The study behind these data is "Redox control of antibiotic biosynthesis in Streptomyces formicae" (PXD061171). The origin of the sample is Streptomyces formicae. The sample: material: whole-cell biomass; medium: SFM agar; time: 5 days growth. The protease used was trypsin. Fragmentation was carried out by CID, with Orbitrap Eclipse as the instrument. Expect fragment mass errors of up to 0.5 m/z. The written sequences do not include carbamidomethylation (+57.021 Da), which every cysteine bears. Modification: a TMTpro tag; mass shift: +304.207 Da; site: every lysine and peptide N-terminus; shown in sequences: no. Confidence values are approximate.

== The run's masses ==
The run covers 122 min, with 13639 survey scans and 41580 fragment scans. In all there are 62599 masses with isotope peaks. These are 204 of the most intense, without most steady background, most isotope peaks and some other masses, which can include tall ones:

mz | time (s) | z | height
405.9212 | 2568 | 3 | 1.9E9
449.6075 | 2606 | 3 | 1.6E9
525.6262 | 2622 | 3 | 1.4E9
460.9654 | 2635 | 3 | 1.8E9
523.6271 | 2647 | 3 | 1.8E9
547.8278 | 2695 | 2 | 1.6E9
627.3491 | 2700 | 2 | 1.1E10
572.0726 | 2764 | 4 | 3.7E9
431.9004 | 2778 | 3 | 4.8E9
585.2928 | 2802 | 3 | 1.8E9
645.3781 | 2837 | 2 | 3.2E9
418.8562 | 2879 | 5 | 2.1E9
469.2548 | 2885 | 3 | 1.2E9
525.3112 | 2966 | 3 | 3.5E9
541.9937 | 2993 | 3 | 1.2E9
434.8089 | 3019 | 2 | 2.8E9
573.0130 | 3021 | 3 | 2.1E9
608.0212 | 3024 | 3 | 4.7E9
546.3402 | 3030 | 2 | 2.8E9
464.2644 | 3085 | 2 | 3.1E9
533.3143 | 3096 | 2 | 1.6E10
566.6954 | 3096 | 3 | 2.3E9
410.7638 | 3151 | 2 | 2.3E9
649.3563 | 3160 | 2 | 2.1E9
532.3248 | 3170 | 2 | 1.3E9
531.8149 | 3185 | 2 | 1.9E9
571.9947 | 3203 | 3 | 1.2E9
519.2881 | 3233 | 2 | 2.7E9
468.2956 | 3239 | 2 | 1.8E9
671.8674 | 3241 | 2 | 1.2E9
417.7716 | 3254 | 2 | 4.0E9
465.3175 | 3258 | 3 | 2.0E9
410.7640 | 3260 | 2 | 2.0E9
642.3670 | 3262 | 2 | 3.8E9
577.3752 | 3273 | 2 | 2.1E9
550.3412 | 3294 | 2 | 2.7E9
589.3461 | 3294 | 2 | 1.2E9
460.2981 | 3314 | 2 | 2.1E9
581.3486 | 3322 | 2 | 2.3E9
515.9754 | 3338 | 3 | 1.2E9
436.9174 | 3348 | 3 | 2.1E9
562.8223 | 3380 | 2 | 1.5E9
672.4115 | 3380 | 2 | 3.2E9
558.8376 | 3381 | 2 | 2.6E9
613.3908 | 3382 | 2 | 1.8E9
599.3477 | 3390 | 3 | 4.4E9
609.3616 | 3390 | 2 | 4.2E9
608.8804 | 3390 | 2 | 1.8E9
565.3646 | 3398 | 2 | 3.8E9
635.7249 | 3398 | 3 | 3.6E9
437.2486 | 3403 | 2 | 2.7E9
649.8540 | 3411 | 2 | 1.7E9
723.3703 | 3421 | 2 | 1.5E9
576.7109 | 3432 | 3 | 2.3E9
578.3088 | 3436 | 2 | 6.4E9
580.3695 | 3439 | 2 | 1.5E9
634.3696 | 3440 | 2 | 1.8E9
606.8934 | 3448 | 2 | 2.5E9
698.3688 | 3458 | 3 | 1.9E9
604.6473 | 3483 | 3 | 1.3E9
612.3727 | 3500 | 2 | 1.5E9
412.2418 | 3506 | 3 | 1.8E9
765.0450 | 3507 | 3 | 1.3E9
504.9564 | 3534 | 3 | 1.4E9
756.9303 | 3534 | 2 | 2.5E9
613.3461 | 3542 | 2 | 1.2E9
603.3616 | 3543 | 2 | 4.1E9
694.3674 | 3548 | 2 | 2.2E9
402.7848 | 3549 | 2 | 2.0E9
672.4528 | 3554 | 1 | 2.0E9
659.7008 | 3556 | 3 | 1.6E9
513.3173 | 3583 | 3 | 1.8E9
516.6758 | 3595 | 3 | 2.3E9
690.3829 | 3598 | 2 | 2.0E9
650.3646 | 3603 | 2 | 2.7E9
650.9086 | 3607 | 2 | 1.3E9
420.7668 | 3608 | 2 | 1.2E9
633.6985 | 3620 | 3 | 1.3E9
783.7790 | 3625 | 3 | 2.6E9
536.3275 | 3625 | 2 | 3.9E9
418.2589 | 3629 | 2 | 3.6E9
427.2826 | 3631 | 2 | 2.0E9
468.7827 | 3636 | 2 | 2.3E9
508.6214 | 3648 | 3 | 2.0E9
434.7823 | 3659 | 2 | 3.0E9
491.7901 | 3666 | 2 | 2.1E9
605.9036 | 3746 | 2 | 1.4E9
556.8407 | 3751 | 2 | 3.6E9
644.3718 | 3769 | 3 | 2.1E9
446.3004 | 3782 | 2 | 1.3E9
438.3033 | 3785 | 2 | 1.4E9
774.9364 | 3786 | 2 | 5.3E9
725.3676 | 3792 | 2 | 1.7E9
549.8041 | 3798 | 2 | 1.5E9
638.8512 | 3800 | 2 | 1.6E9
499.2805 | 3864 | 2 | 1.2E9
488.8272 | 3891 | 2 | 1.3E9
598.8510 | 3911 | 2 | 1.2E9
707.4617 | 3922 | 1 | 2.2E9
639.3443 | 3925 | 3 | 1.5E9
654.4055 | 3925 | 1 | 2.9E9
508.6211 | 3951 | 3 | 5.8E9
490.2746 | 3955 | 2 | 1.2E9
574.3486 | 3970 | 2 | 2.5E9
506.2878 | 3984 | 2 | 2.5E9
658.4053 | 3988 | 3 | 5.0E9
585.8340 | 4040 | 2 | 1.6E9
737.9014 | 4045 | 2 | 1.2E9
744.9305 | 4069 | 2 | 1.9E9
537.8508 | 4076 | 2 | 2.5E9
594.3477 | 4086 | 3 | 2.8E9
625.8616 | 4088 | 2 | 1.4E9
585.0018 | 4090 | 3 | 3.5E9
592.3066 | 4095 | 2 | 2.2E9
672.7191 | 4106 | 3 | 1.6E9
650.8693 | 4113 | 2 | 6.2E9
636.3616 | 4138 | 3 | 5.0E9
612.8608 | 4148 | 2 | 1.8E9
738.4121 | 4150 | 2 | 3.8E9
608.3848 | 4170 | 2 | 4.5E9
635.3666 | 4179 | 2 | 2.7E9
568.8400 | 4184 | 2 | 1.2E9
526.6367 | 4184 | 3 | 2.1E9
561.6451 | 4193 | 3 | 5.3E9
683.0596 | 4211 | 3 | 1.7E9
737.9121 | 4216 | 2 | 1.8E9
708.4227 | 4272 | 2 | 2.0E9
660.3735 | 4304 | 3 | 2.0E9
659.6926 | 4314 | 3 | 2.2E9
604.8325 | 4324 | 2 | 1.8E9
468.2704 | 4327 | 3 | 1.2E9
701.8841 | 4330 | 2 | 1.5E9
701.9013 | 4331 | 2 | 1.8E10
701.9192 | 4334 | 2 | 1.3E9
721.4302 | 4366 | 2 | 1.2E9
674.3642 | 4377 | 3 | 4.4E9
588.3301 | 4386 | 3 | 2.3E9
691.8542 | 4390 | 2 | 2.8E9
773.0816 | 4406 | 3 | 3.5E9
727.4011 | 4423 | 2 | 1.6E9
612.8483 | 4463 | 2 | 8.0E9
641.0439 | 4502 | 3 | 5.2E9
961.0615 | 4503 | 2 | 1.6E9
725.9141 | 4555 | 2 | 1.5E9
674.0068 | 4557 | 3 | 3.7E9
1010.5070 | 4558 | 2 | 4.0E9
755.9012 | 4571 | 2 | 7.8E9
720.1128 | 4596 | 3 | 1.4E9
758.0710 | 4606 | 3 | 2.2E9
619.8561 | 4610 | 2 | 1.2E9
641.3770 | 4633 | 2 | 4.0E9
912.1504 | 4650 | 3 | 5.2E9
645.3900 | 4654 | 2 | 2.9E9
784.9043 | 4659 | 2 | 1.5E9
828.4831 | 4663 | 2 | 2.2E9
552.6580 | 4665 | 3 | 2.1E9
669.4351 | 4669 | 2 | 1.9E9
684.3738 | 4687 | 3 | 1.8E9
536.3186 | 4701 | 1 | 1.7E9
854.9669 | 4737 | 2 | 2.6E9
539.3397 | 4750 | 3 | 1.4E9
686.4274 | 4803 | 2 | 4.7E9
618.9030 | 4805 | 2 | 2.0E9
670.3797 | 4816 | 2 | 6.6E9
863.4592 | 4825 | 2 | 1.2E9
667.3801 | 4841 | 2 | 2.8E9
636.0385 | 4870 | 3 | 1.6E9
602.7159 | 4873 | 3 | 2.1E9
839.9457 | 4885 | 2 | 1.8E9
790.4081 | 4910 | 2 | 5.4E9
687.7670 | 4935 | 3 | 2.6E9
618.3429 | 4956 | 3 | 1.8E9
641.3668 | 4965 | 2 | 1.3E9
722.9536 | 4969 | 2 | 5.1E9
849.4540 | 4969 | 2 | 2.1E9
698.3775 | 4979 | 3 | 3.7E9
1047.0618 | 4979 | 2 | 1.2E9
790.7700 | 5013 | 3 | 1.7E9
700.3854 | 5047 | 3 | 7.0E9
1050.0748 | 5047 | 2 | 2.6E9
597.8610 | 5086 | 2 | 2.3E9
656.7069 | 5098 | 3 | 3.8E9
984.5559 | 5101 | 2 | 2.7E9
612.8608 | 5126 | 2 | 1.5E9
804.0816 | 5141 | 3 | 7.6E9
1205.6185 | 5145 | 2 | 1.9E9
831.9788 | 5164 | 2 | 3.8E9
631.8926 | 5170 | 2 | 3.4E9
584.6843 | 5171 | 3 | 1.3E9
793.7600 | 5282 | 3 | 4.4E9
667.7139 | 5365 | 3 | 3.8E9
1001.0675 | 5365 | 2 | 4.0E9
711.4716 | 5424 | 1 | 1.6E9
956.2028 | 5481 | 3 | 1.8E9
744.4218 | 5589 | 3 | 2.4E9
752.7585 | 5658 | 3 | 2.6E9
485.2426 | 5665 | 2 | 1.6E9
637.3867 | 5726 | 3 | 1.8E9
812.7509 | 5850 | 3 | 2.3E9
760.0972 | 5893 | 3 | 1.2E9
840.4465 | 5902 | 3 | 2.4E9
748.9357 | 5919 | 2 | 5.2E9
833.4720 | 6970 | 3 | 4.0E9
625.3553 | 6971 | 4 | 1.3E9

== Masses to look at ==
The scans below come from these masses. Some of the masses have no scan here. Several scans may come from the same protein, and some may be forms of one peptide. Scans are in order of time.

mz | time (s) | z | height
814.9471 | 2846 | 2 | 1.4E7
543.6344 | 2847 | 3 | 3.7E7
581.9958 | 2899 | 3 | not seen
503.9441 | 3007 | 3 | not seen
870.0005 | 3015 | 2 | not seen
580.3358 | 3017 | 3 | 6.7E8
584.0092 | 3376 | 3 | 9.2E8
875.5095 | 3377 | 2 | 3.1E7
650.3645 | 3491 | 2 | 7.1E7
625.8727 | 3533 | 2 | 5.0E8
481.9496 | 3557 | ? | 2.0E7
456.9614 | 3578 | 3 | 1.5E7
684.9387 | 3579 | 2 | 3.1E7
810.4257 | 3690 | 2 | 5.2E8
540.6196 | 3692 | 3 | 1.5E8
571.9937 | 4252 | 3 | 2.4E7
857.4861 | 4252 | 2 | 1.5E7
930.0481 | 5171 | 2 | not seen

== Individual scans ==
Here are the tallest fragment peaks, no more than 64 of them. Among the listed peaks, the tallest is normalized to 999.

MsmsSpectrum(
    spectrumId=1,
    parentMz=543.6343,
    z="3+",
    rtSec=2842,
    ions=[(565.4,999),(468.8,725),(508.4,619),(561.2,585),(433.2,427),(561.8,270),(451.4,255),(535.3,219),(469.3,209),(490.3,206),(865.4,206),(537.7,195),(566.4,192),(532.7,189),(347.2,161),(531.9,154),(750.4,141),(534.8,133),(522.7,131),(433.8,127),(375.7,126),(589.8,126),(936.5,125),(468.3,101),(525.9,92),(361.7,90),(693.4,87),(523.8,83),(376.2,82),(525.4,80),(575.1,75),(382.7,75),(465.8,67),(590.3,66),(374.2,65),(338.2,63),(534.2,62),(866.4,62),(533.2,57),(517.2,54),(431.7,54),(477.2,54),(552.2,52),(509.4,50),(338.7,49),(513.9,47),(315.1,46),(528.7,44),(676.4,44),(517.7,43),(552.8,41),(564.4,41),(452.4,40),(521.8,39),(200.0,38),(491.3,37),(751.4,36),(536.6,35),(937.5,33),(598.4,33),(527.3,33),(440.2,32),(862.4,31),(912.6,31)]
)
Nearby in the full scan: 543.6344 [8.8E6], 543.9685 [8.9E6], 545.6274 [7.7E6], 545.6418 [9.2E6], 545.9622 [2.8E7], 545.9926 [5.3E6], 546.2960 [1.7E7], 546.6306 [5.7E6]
Candidates:
- ANPYDAQGGK, probability 99%
From: Glycosyl hydrolase (KY5_7052c, A0A291QJS6)
Peak assignments: y1 at 451.4; y2 at 508.4; y3 at 565.4; y4 at 693.4; y4++ at 347.2; y5++ at 382.7; y7++ at 521.8; b2 at 490.3; b4 at 750.4; b4++ at 375.7; b5 at 865.4; b5++ at 433.2; b6 at 936.5; b6++ at 468.8; b7++ at 532.7; b8++ at 561.2; b9++ at 589.8; y4-NH3 at 676.4; precursor-H2O+++ at 537.7; y1 M+1 at 452.4; b2 M+1 at 491.3; y2 M+1 at 509.4; y3 M+1 at 566.4; b4 M+1 at 751.4; b5 M+1 at 866.4; b6 M+1 at 937.5

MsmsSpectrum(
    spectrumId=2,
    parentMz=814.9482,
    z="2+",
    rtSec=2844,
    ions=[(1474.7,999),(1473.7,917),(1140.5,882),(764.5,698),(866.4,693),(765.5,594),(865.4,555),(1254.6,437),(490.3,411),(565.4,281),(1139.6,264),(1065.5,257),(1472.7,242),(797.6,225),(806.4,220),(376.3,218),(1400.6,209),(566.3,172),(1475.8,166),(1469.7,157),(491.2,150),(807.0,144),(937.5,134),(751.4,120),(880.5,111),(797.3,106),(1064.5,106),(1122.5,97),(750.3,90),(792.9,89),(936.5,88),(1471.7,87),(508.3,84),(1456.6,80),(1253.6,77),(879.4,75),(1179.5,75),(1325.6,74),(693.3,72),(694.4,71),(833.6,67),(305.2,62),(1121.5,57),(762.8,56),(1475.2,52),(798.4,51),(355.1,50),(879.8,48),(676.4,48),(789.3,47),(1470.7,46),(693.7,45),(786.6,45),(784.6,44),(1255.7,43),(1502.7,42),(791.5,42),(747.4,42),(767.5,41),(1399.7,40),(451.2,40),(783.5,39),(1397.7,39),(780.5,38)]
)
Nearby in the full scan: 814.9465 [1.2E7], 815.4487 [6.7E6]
The same neutral mass as scan 1, at another charge and at about the same time. Shared peaks include that scan's b2, b4, b5, b6, y1, y2, y3 and y4.
Candidates:
- ANPYDAQGGK, probability 99%
From: Glycosyl hydrolase (KY5_7052c, A0A291QJS6)
Peak assignments: y1 at 451.2; y2 at 508.3; y3 at 565.4; y4 at 693.3; y5 at 764.5; y6 at 879.4; y8 at 1139.6; y9 at 1253.6; b1 at 376.3; b2 at 490.3; b4 at 750.3; b5 at 865.4; b6 at 936.5; b7 at 1064.5; b8 at 1121.5; y4-NH3 at 676.4; y5-NH3 at 747.4; y8-NH3 at 1122.5; b2 M+1 at 491.2

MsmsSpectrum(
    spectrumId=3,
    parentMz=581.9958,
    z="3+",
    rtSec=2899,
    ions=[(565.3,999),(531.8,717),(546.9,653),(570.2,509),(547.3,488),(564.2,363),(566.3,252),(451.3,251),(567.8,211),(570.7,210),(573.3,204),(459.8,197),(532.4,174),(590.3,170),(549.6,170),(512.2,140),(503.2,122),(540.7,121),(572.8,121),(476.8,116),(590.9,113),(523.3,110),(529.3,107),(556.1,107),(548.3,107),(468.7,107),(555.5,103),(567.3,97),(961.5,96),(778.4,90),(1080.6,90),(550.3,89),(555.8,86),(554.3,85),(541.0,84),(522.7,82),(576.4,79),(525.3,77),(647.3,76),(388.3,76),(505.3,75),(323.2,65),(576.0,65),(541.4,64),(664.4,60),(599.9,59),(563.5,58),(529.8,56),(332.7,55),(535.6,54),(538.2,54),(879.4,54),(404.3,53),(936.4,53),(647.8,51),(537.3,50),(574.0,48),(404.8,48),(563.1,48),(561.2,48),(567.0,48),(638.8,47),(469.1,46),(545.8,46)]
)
Candidates:
- VTASDTGSGVNK, probability 99%
From: Glycosyl hydrolase (KY5_7052c, A0A291QJS6)
Peak assignments: y1 at 451.3; y2 at 565.3; y3 at 664.4; y5++ at 404.8; b1 at 404.3; b2 at 505.3; b5 at 778.4; b6 at 879.4; b7 at 936.4; b7++ at 468.7; b8++ at 512.2; b9 at 1080.6; b9++ at 540.7; b10++ at 590.3; y2-H2O at 547.3; b7-H2O++ at 459.8; b8-H2O++ at 503.2; b9-H2O++ at 531.8; y2-H2O M+1 at 548.3; y2 M+1 at 566.3

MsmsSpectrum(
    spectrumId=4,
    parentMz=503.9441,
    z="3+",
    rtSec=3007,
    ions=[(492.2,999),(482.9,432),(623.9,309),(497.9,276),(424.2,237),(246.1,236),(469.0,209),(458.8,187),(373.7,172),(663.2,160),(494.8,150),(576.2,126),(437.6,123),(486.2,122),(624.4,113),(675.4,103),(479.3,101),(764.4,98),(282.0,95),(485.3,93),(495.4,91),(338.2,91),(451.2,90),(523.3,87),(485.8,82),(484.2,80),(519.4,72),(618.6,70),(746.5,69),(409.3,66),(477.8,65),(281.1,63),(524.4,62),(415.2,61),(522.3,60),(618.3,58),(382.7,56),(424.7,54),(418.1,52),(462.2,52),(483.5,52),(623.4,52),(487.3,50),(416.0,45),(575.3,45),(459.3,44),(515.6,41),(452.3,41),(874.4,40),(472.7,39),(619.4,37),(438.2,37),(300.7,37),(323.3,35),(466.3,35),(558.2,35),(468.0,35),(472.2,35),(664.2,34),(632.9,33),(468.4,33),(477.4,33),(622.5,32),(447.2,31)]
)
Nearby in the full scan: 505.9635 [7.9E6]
Candidates:
- ITVGATSNTDAR, probability 99%
From: Alkaline serine exoprotease A (KY5_1576, A0A291Q560)
Peak assignments: y2 at 246.1; y4 at 462.2; y5 at 576.2; y6 at 663.2; y7 at 764.4; y7++ at 382.7; b2 at 519.4; b3 at 618.3; b4 at 675.4; b4++ at 338.2; b5 at 746.5; b6++ at 424.2; b9++ at 575.3; y5-H2O at 558.2; y9-H2O++ at 437.6; b7-H2O++ at 458.8; b10-H2O++ at 623.9; y7-H2O++ or b5++ at 373.7; precursor-H2O+++ at 497.9; y6 M+1 at 664.2

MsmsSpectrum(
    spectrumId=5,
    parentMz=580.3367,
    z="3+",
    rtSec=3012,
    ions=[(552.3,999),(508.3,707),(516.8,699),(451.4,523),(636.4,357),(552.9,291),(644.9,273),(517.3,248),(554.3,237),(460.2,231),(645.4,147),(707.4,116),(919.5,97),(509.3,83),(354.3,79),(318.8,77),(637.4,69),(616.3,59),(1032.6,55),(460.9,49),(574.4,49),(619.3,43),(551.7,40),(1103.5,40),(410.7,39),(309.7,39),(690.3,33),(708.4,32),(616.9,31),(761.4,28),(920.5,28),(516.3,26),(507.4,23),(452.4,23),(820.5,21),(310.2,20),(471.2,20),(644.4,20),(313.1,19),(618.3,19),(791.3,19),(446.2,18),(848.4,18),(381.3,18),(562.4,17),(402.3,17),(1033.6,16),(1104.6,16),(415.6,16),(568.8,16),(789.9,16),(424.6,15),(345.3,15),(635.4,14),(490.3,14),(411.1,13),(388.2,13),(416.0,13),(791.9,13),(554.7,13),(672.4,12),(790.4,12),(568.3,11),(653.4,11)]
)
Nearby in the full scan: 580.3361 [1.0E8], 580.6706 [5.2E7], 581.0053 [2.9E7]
Candidates:
- EQAQSALAQGK, probability 99%
From: Uncharacterized protein (KY5_5377c, A0A291QG26)
Peak assignments: y1 at 451.4; y2 at 508.3; y3 at 636.4; y3++ at 318.8; y4 at 707.4; y4++ at 354.3; y5 at 820.5; y5++ at 410.7; y8++ at 554.3; b4 at 761.4; b5 at 848.4; b6 at 919.5; b6++ at 460.2; b7 at 1032.6; b7++ at 516.8; b8 at 1103.5; b8++ at 552.3; y3-NH3 at 619.3; y4-NH3 at 690.3; precursor-H2O+++ at 574.4; y1 M+1 at 452.4; y2 M+1 at 509.3; y3 M+1 at 637.4; y4 M+1 at 708.4; b6 M+1 at 920.5; b7 M+1 at 1033.6; b8 M+1 at 1104.6

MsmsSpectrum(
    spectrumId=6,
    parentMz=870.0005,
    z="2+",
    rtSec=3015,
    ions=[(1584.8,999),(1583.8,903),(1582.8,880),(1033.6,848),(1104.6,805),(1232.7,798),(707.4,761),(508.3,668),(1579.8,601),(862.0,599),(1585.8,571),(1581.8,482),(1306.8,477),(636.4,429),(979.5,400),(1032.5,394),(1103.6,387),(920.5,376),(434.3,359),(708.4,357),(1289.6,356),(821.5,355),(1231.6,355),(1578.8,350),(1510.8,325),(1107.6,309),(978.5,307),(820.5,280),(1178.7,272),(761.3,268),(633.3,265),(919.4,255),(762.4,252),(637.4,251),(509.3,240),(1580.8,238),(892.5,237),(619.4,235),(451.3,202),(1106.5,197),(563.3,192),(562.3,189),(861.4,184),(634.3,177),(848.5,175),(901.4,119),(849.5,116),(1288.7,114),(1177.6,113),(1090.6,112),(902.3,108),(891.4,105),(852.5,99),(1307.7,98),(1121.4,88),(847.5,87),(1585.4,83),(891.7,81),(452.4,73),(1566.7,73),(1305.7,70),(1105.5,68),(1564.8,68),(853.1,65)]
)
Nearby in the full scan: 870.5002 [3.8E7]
Same neutral mass as scan 5, at another charge and at about the same time. Shared peaks include that scan's b6, b7, b8, y1, y2, y3, y4 and y5.
Candidates:
- EQAQSALAQGK, probability 99%
From: Uncharacterized protein (KY5_5377c, A0A291QG26)
Peak assignments: y1 at 451.3; y2 at 508.3; y3 at 636.4; y4 at 707.4; y5 at 820.5; y6 at 891.7; y7 at 978.5; y8 at 1106.5; y9 at 1177.6; y10 at 1305.7; b1 at 434.3; b2 at 562.3; b3 at 633.3; b4 at 761.3; b5 at 848.5; b6 at 919.4; b7 at 1032.5; b8 at 1103.6; b9 at 1231.6; b10 at 1288.7; y3-NH3 at 619.4; b6-H2O at 901.4; precursor-NH3++ at 862.0; y1 M+1 at 452.4; y2 M+1 at 509.3; y4 M+1 at 708.4; b5 M+1 at 849.5

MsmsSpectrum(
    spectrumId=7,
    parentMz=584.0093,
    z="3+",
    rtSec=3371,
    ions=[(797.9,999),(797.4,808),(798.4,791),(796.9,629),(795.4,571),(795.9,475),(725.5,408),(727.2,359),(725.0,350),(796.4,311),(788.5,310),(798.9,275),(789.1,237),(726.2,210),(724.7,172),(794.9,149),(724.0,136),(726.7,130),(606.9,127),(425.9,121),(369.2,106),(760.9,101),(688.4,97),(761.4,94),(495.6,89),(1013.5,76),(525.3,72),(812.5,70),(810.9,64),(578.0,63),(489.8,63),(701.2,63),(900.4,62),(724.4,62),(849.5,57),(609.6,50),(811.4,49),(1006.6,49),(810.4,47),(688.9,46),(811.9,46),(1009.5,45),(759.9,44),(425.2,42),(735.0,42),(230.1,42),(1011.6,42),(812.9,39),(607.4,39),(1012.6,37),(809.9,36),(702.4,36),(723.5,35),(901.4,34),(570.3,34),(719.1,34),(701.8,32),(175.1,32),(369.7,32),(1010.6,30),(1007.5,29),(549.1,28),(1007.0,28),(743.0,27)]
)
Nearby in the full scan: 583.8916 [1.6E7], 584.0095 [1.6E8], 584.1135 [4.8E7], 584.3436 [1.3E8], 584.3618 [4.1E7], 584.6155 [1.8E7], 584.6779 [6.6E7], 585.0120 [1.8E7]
Candidates:
- KLGAAYYAER, probability 90%
From: Uncharacterized protein (KY5_5377c, A0A291QG26)
Peak assignments: y1 at 175.1; y5 at 701.2; y8 at 900.4; y9 at 1013.5; b1++ at 369.2; b2++ at 425.9; b5++ at 525.3; b6++ at 606.9; b7++ at 688.4; b8++ at 724.0; b9++ at 788.5; y8 M+1 at 901.4

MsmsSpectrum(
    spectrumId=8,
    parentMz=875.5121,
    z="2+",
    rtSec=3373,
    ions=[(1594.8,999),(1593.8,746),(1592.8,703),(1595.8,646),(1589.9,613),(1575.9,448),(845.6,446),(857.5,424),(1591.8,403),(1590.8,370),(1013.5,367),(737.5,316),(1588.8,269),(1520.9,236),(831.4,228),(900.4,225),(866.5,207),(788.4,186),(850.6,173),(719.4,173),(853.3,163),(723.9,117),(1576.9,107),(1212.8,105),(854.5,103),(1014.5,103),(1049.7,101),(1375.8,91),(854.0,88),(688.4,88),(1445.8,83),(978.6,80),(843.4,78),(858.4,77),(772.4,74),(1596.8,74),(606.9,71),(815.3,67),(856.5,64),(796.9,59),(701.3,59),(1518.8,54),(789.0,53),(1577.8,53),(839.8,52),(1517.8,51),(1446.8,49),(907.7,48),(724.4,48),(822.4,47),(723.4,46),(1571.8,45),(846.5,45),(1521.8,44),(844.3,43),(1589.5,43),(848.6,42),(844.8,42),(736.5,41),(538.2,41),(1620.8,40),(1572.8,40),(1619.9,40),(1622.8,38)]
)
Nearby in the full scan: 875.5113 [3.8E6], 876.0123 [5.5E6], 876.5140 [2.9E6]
The same neutral mass as scan 7, at another charge and at about the same time. Shared peaks include scan 7's b6++, b7++, b8++, b9++, y5, y8 and y9.
Candidates:
- KLGAAYYAER, probability 99%
From: Uncharacterized protein (KY5_5377c, A0A291QG26)
Peak assignments: y4 at 538.2; y5 at 701.3; y6 at 772.4; y7 at 843.4; y8 at 900.4; y9 at 1013.5; b1 at 737.5; b2 at 850.6; b3 at 907.7; b4 at 978.6; b5 at 1049.7; b6 at 1212.8; b6++ at 606.9; b7 at 1375.8; b7++ at 688.4; b8 at 1446.8; b8++ at 723.9; b9 at 1575.9; b9++ at 788.4; precursor-H2O++ at 866.5; y7 M+1 at 844.3; y9 M+1 at 1014.5; b9 M+1 at 1576.9

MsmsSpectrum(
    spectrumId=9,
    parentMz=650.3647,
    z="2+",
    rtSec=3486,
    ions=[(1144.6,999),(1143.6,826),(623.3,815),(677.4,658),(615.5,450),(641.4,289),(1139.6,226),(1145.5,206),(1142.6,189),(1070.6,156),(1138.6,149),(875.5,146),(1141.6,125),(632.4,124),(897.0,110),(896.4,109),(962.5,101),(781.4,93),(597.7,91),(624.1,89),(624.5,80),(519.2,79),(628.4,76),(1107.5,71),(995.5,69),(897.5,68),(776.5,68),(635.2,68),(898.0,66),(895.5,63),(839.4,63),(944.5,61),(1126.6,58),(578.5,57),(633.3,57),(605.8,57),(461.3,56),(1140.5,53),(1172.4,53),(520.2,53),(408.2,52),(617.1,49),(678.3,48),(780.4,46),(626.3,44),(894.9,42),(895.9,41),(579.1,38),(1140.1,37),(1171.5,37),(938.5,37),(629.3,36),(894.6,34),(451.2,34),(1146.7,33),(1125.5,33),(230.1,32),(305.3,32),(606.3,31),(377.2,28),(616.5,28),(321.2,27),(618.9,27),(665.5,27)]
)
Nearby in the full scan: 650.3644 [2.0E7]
Candidates:
- GVTDVVSYR, probability 99%
From: Glycosyl hydrolase (KY5_7052c, A0A291QJS6)
Peak assignments: y5 at 623.3; y7 at 839.4; y8 at 938.5; b2 at 461.3; b4 at 677.4; b5 at 776.5; b6 at 875.5; b7 at 962.5; b8 at 1125.5; y2-NH3 at 321.2; y3-NH3 at 408.2; y5-NH3 at 606.3; b7-H2O at 944.5; b8-H2O at 1107.5; precursor-H2O++ at 641.4; b4 M+1 at 678.3

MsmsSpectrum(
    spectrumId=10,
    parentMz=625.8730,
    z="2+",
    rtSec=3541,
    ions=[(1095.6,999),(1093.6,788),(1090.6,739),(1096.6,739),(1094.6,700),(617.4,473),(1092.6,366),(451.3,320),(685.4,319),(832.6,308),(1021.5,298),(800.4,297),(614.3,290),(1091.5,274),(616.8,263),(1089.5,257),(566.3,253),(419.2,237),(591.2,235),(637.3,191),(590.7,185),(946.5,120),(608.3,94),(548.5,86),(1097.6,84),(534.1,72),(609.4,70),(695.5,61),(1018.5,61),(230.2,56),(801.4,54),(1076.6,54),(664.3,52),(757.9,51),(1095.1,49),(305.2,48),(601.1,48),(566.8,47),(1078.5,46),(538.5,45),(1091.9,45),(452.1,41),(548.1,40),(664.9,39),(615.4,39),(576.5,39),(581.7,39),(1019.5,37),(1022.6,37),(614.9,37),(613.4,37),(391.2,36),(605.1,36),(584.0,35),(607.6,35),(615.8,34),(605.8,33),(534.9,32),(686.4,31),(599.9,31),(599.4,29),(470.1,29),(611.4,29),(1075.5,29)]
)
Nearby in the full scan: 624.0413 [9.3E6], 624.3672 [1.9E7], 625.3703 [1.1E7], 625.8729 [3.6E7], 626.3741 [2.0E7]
Candidates: unidentified

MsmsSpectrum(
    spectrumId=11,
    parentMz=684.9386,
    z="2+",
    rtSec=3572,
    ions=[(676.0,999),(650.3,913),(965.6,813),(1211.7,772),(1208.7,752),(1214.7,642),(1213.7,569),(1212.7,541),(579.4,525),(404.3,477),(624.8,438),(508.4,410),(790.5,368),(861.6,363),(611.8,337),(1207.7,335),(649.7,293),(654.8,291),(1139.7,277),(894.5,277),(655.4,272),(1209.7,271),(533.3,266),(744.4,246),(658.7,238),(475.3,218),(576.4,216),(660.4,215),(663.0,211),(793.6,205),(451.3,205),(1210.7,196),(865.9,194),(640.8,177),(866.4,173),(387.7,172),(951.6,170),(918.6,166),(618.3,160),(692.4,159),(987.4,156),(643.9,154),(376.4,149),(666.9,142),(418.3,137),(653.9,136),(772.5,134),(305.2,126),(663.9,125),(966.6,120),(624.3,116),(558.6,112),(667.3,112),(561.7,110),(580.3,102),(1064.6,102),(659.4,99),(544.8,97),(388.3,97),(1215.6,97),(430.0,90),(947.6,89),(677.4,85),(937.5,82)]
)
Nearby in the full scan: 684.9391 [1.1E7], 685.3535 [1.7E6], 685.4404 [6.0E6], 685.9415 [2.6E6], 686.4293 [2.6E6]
Candidates:
- VATTIAGK, probability 99%
From: Alkaline serine exoprotease A (KY5_1576, A0A291Q560)
Peak assignments: y1 at 451.3; y2 at 508.4; y3 at 579.4; y4 at 692.4; y5 at 793.6; y6 at 894.5; y7 at 965.6; b1 at 404.3; b2 at 475.3; b3 at 576.4; b4 at 677.4; b5 at 790.5; b6 at 861.6; b7 at 918.6; y7-H2O at 947.6; b4-H2O at 659.4; b5-H2O at 772.5; a1 at 376.4; precursor-H2O++ at 676.0; y3 M+1 at 580.3; y7 M+1 at 966.6

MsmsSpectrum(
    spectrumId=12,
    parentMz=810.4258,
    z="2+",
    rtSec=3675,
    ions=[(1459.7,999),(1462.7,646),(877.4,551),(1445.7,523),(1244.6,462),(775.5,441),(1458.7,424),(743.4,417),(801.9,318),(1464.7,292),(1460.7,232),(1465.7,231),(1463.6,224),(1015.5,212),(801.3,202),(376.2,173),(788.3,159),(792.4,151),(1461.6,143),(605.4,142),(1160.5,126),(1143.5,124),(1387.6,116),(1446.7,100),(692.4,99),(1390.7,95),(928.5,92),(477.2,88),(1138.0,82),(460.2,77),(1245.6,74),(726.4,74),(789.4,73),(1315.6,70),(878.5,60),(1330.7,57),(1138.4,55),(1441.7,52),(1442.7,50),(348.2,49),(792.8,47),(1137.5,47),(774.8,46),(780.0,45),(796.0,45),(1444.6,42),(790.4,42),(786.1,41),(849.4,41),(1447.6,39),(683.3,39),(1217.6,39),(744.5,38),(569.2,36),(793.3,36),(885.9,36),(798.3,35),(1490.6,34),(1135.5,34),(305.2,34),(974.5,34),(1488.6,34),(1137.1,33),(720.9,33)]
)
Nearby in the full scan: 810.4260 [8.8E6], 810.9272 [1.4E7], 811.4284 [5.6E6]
Candidates:
- ATQSNAPWGLDR, probability 99%
From: Alkaline serine exoprotease A (KY5_1576, A0A291Q560)
Peak assignments: y4 at 460.2; y6 at 743.4; y8 at 928.5; y9 at 1015.5; y10 at 1143.5; y11 at 1244.6; b1 at 376.2; b2 at 477.2; b3 at 605.4; b4 at 692.4; b6 at 877.4; b7 at 974.5; b8 at 1160.5; b9 at 1217.6; b10 at 1330.7; b11 at 1445.7; y6-NH3 at 726.4; b5-H2O at 788.3; a1 at 348.2; a6 at 849.4; precursor-H2O++ at 801.9; y6 M+1 at 744.5; b6 M+1 at 878.5; y11 M+1 at 1245.6; b11 M+1 at 1446.7

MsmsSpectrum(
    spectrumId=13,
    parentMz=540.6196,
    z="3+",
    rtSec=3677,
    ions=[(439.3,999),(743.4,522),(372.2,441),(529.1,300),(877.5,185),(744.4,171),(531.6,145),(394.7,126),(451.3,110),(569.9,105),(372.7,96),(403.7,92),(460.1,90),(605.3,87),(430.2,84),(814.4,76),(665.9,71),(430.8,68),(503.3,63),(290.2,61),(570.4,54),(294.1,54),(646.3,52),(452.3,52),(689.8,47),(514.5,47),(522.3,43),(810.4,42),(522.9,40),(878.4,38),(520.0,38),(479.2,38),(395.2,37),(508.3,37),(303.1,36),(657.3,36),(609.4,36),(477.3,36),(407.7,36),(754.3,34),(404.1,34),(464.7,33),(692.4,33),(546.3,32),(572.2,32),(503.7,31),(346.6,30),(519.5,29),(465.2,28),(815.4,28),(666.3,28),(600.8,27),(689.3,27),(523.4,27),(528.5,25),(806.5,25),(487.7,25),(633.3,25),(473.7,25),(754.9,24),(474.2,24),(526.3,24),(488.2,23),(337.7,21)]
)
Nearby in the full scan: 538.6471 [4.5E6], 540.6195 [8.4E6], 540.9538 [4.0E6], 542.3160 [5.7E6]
Same neutral mass as scan 12, in a different charge state and at about the same time. The peaks in common include that scan's b2, b3, b4, b6 and y6.
Candidates:
- ATQSNAPWGLDR, probability 99%
From: Alkaline serine exoprotease A (KY5_1576, A0A291Q560)
Peak assignments: y2 at 290.2; y5 at 646.3; y6 at 743.4; y6++ at 372.2; y7 at 814.4; y7++ at 407.7; y8++ at 464.7; y9++ at 508.3; b2 at 477.3; b3 at 605.3; b4 at 692.4; b5 at 806.5; b5++ at 403.7; b6 at 877.5; b6++ at 439.3; b6-H2O++ at 430.2; y6 M+1 at 744.4; y7 M+1 at 815.4; b6 M+1 at 878.4

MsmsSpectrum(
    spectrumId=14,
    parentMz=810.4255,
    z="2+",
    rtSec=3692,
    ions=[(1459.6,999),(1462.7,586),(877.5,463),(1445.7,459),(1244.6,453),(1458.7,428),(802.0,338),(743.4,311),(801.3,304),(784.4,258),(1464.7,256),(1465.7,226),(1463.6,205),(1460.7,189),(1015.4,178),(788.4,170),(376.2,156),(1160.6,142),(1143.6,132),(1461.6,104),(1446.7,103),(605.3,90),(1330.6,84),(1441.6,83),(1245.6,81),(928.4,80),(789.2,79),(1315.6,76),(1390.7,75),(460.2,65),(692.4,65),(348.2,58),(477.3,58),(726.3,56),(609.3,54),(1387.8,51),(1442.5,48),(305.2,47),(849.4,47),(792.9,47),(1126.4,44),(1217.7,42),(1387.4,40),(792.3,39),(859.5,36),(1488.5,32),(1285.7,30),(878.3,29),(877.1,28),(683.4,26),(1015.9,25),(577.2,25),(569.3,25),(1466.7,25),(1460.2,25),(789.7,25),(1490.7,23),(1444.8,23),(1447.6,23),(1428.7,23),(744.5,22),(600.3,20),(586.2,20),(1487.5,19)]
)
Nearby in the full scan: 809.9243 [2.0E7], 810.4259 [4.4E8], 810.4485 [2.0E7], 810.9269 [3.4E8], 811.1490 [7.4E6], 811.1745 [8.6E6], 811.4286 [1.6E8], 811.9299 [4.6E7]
Same neutral mass as scan 13, at another charge and at about the same time. The peaks in common include that scan's b2, b3, b4, b6 and y6.
Candidates:
- ATQSNAPWGLDR, probability 99%
From: Alkaline serine exoprotease A (KY5_1576, A0A291Q560)
Peak assignments: y4 at 460.2; y6 at 743.4; y8 at 928.4; y9 at 1015.4; y11 at 1244.6; b1 at 376.2; b2 at 477.3; b3 at 605.3; b4 at 692.4; b6 at 877.5; b8 at 1160.6; b9 at 1217.7; b10 at 1330.6; b11 at 1445.7; y6-NH3 at 726.3; y10-NH3 at 1126.4; b5-H2O at 788.4; b6-H2O at 859.5; b11-NH3 at 1428.7; a1 at 348.2; a6 at 849.4; y10 or b8-NH3 at 1143.6; precursor-H2O++ at 801.3; y6 M+1 at 744.5; b6 M+1 at 878.3; y11 M+1 at 1245.6; b11 M+1 at 1446.7

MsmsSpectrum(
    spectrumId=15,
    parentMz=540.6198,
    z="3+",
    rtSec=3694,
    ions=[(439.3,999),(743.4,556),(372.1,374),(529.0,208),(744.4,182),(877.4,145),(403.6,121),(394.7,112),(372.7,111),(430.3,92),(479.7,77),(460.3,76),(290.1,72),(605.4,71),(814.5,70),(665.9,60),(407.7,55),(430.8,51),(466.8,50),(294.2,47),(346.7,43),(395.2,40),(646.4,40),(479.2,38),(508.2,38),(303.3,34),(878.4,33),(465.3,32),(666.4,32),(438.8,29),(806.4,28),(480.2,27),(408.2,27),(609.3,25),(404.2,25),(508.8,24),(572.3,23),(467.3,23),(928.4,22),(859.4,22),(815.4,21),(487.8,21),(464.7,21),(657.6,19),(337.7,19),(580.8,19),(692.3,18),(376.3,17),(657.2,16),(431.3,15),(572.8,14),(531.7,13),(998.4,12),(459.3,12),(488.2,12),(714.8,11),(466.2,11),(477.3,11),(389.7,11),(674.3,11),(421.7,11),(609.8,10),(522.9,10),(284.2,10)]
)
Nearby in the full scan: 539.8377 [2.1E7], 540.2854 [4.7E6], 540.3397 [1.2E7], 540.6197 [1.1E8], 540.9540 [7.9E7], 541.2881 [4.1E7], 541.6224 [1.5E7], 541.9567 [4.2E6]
Same neutral mass as scan 12, at another charge and at about the same time. Recurring here: that scan's b3, b6, y4, y6 and y8.
Candidates:
- ATQSNAPWGLDR, probability 99%
From: Alkaline serine exoprotease A (KY5_1576, A0A291Q560)
Peak assignments: y2 at 290.1; y4 at 460.3; y5 at 646.4; y6 at 743.4; y6++ at 372.1; y7 at 814.5; y7++ at 407.7; y8 at 928.4; y8++ at 464.7; y9++ at 508.2; b3 at 605.4; b5 at 806.4; b5++ at 403.6; b6 at 877.4; b6++ at 439.3; b7++ at 487.8; b9++ at 609.3; b10++ at 665.9; b6-H2O at 859.4; b6-H2O++ at 430.3; y6 M+1 at 744.4; y7 M+1 at 815.4; b6 M+1 at 878.4

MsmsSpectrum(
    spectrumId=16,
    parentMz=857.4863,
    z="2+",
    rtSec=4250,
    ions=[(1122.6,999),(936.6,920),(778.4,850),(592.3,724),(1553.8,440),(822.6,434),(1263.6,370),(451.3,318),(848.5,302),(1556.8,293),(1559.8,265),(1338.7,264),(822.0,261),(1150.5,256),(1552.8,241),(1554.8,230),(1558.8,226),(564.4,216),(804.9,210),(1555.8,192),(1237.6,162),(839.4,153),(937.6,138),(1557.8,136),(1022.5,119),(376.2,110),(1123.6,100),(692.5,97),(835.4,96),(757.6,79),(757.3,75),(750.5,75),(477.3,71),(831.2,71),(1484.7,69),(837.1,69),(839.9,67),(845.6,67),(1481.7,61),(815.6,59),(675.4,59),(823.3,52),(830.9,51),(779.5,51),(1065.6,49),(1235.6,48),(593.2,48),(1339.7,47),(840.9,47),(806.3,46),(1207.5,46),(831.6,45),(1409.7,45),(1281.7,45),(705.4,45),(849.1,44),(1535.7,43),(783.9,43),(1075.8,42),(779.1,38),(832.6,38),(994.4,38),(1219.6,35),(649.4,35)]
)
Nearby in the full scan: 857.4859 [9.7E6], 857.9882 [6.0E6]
Candidates:
- ATDGEPFQLK, probability 99%
From: Secreted protein (KY5_4689c, A0A291QDY0)
Peak assignments: y1 at 451.3; y2 at 564.4; y3 at 692.5; y4 at 839.4; y5 at 936.6; y6 at 1065.6; y7 at 1122.6; y8 at 1237.6; y9 at 1338.7; b1 at 376.2; b2 at 477.3; b3 at 592.3; b4 at 649.4; b5 at 778.4; b7 at 1022.5; b8 at 1150.5; b9 at 1263.6; y3-NH3 at 675.4; y8-H2O at 1219.6; a5 at 750.5; a7 at 994.4; a9 at 1235.6; precursor-H2O++ at 848.5; b3 M+1 at 593.2; y5 M+1 at 937.6; y7 M+1 at 1123.6; y9 M+1 at 1339.7

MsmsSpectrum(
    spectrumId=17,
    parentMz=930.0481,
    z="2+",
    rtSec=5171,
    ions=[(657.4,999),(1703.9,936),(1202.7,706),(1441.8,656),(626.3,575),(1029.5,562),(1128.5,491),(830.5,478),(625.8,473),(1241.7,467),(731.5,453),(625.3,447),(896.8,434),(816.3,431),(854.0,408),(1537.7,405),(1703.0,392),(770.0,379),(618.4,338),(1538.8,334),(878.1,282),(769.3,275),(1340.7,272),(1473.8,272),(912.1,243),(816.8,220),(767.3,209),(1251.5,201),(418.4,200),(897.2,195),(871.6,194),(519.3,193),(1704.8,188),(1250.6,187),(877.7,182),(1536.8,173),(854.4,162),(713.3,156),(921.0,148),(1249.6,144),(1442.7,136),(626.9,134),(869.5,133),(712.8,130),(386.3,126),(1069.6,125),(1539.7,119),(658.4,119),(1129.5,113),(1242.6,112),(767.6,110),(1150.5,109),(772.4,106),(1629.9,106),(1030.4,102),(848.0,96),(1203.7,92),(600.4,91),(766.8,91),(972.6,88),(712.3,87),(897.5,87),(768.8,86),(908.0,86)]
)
Candidates:
- LTVIVGTVDTGIPNR, probability 99%
From: Glycosyl hydrolase (KY5_7052c, A0A291QJS6)
Peak assignments: y3 at 386.3; y6 at 657.4; y7 at 772.4; y9 at 972.6; y10 at 1029.5; y11 at 1128.5; y12 at 1241.7; y13 at 1340.7; y14 at 1441.8; b1 at 418.4; b2 at 519.3; b3 at 618.4; b4 at 731.5; b5 at 830.5; b9 at 1202.7; b12 at 1473.8; y8-NH3 at 854.4; b3-H2O at 600.4; b6-H2O at 869.5; b8-H2O at 1069.6; precursor-H2O++ at 921.0; y6 M+1 at 658.4; y10 M+1 at 1030.4; y11 M+1 at 1129.5; b9 M+1 at 1203.7; y12 M+1 at 1242.6; y14 M+1 at 1442.7

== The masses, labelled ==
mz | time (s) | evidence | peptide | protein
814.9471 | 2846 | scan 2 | ANPYDAQGGK | Glycosyl hydrolase (A0A291QJS6)
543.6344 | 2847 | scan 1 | ANPYDAQGGK | Glycosyl hydrolase (A0A291QJS6)
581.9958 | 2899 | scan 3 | VTASDTGSGVNK | Glycosyl hydrolase (A0A291QJS6)
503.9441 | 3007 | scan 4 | ITVGATSNTDAR | Alkaline serine exoprotease A (A0A291Q560)
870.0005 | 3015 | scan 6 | EQAQSALAQGK | Uncharacterized protein (A0A291QG26)
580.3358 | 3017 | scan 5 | EQAQSALAQGK | Uncharacterized protein (A0A291QG26)
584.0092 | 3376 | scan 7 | KLGAAYYAER | Uncharacterized protein (A0A291QG26)
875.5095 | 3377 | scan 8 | KLGAAYYAER | Uncharacterized protein (A0A291QG26)
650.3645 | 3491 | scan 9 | GVTDVVSYR | Glycosyl hydrolase (A0A291QJS6)
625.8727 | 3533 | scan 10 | unassigned | -
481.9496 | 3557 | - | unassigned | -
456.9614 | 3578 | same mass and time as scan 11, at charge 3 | VATTIAGK | Alkaline serine exoprotease A (A0A291Q560)
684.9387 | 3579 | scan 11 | VATTIAGK | Alkaline serine exoprotease A (A0A291Q560)
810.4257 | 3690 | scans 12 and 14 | ATQSNAPWGLDR | Alkaline serine exoprotease A (A0A291Q560)
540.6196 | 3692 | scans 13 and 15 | ATQSNAPWGLDR | Alkaline serine exoprotease A (A0A291Q560)
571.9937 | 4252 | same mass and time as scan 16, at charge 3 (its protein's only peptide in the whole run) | ATDGEPFQLK | Secreted protein (A0A291QDY0) (rests on one peptide)
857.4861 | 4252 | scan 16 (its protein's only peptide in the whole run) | ATDGEPFQLK | Secreted protein (A0A291QDY0) (rests on one peptide)
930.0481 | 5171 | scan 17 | LTVIVGTVDTGIPNR | Glycosyl hydrolase (A0A291QJS6)

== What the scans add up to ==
- Scans 1, 2, 3, 9 and 17: 4 peptides of Glycosyl hydrolase (KY5_7052c, A0A291QJS6). These scans cover residues 109-118, 278-289, 449-463 and 722-730 of its 737 residues.
- Scans 4, 11, 12, 13, 14 and 15: 3 peptides of Alkaline serine exoprotease A (KY5_1576, A0A291Q560). These scans cover residues 125-136, 201-208 and 303-314 of its 405 residues.
- Scans 5, 6, 7 and 8: 2 peptides of Uncharacterized protein (KY5_5377c, A0A291QG26). These scans cover residues 10-20 and 38-47 of its 78 residues.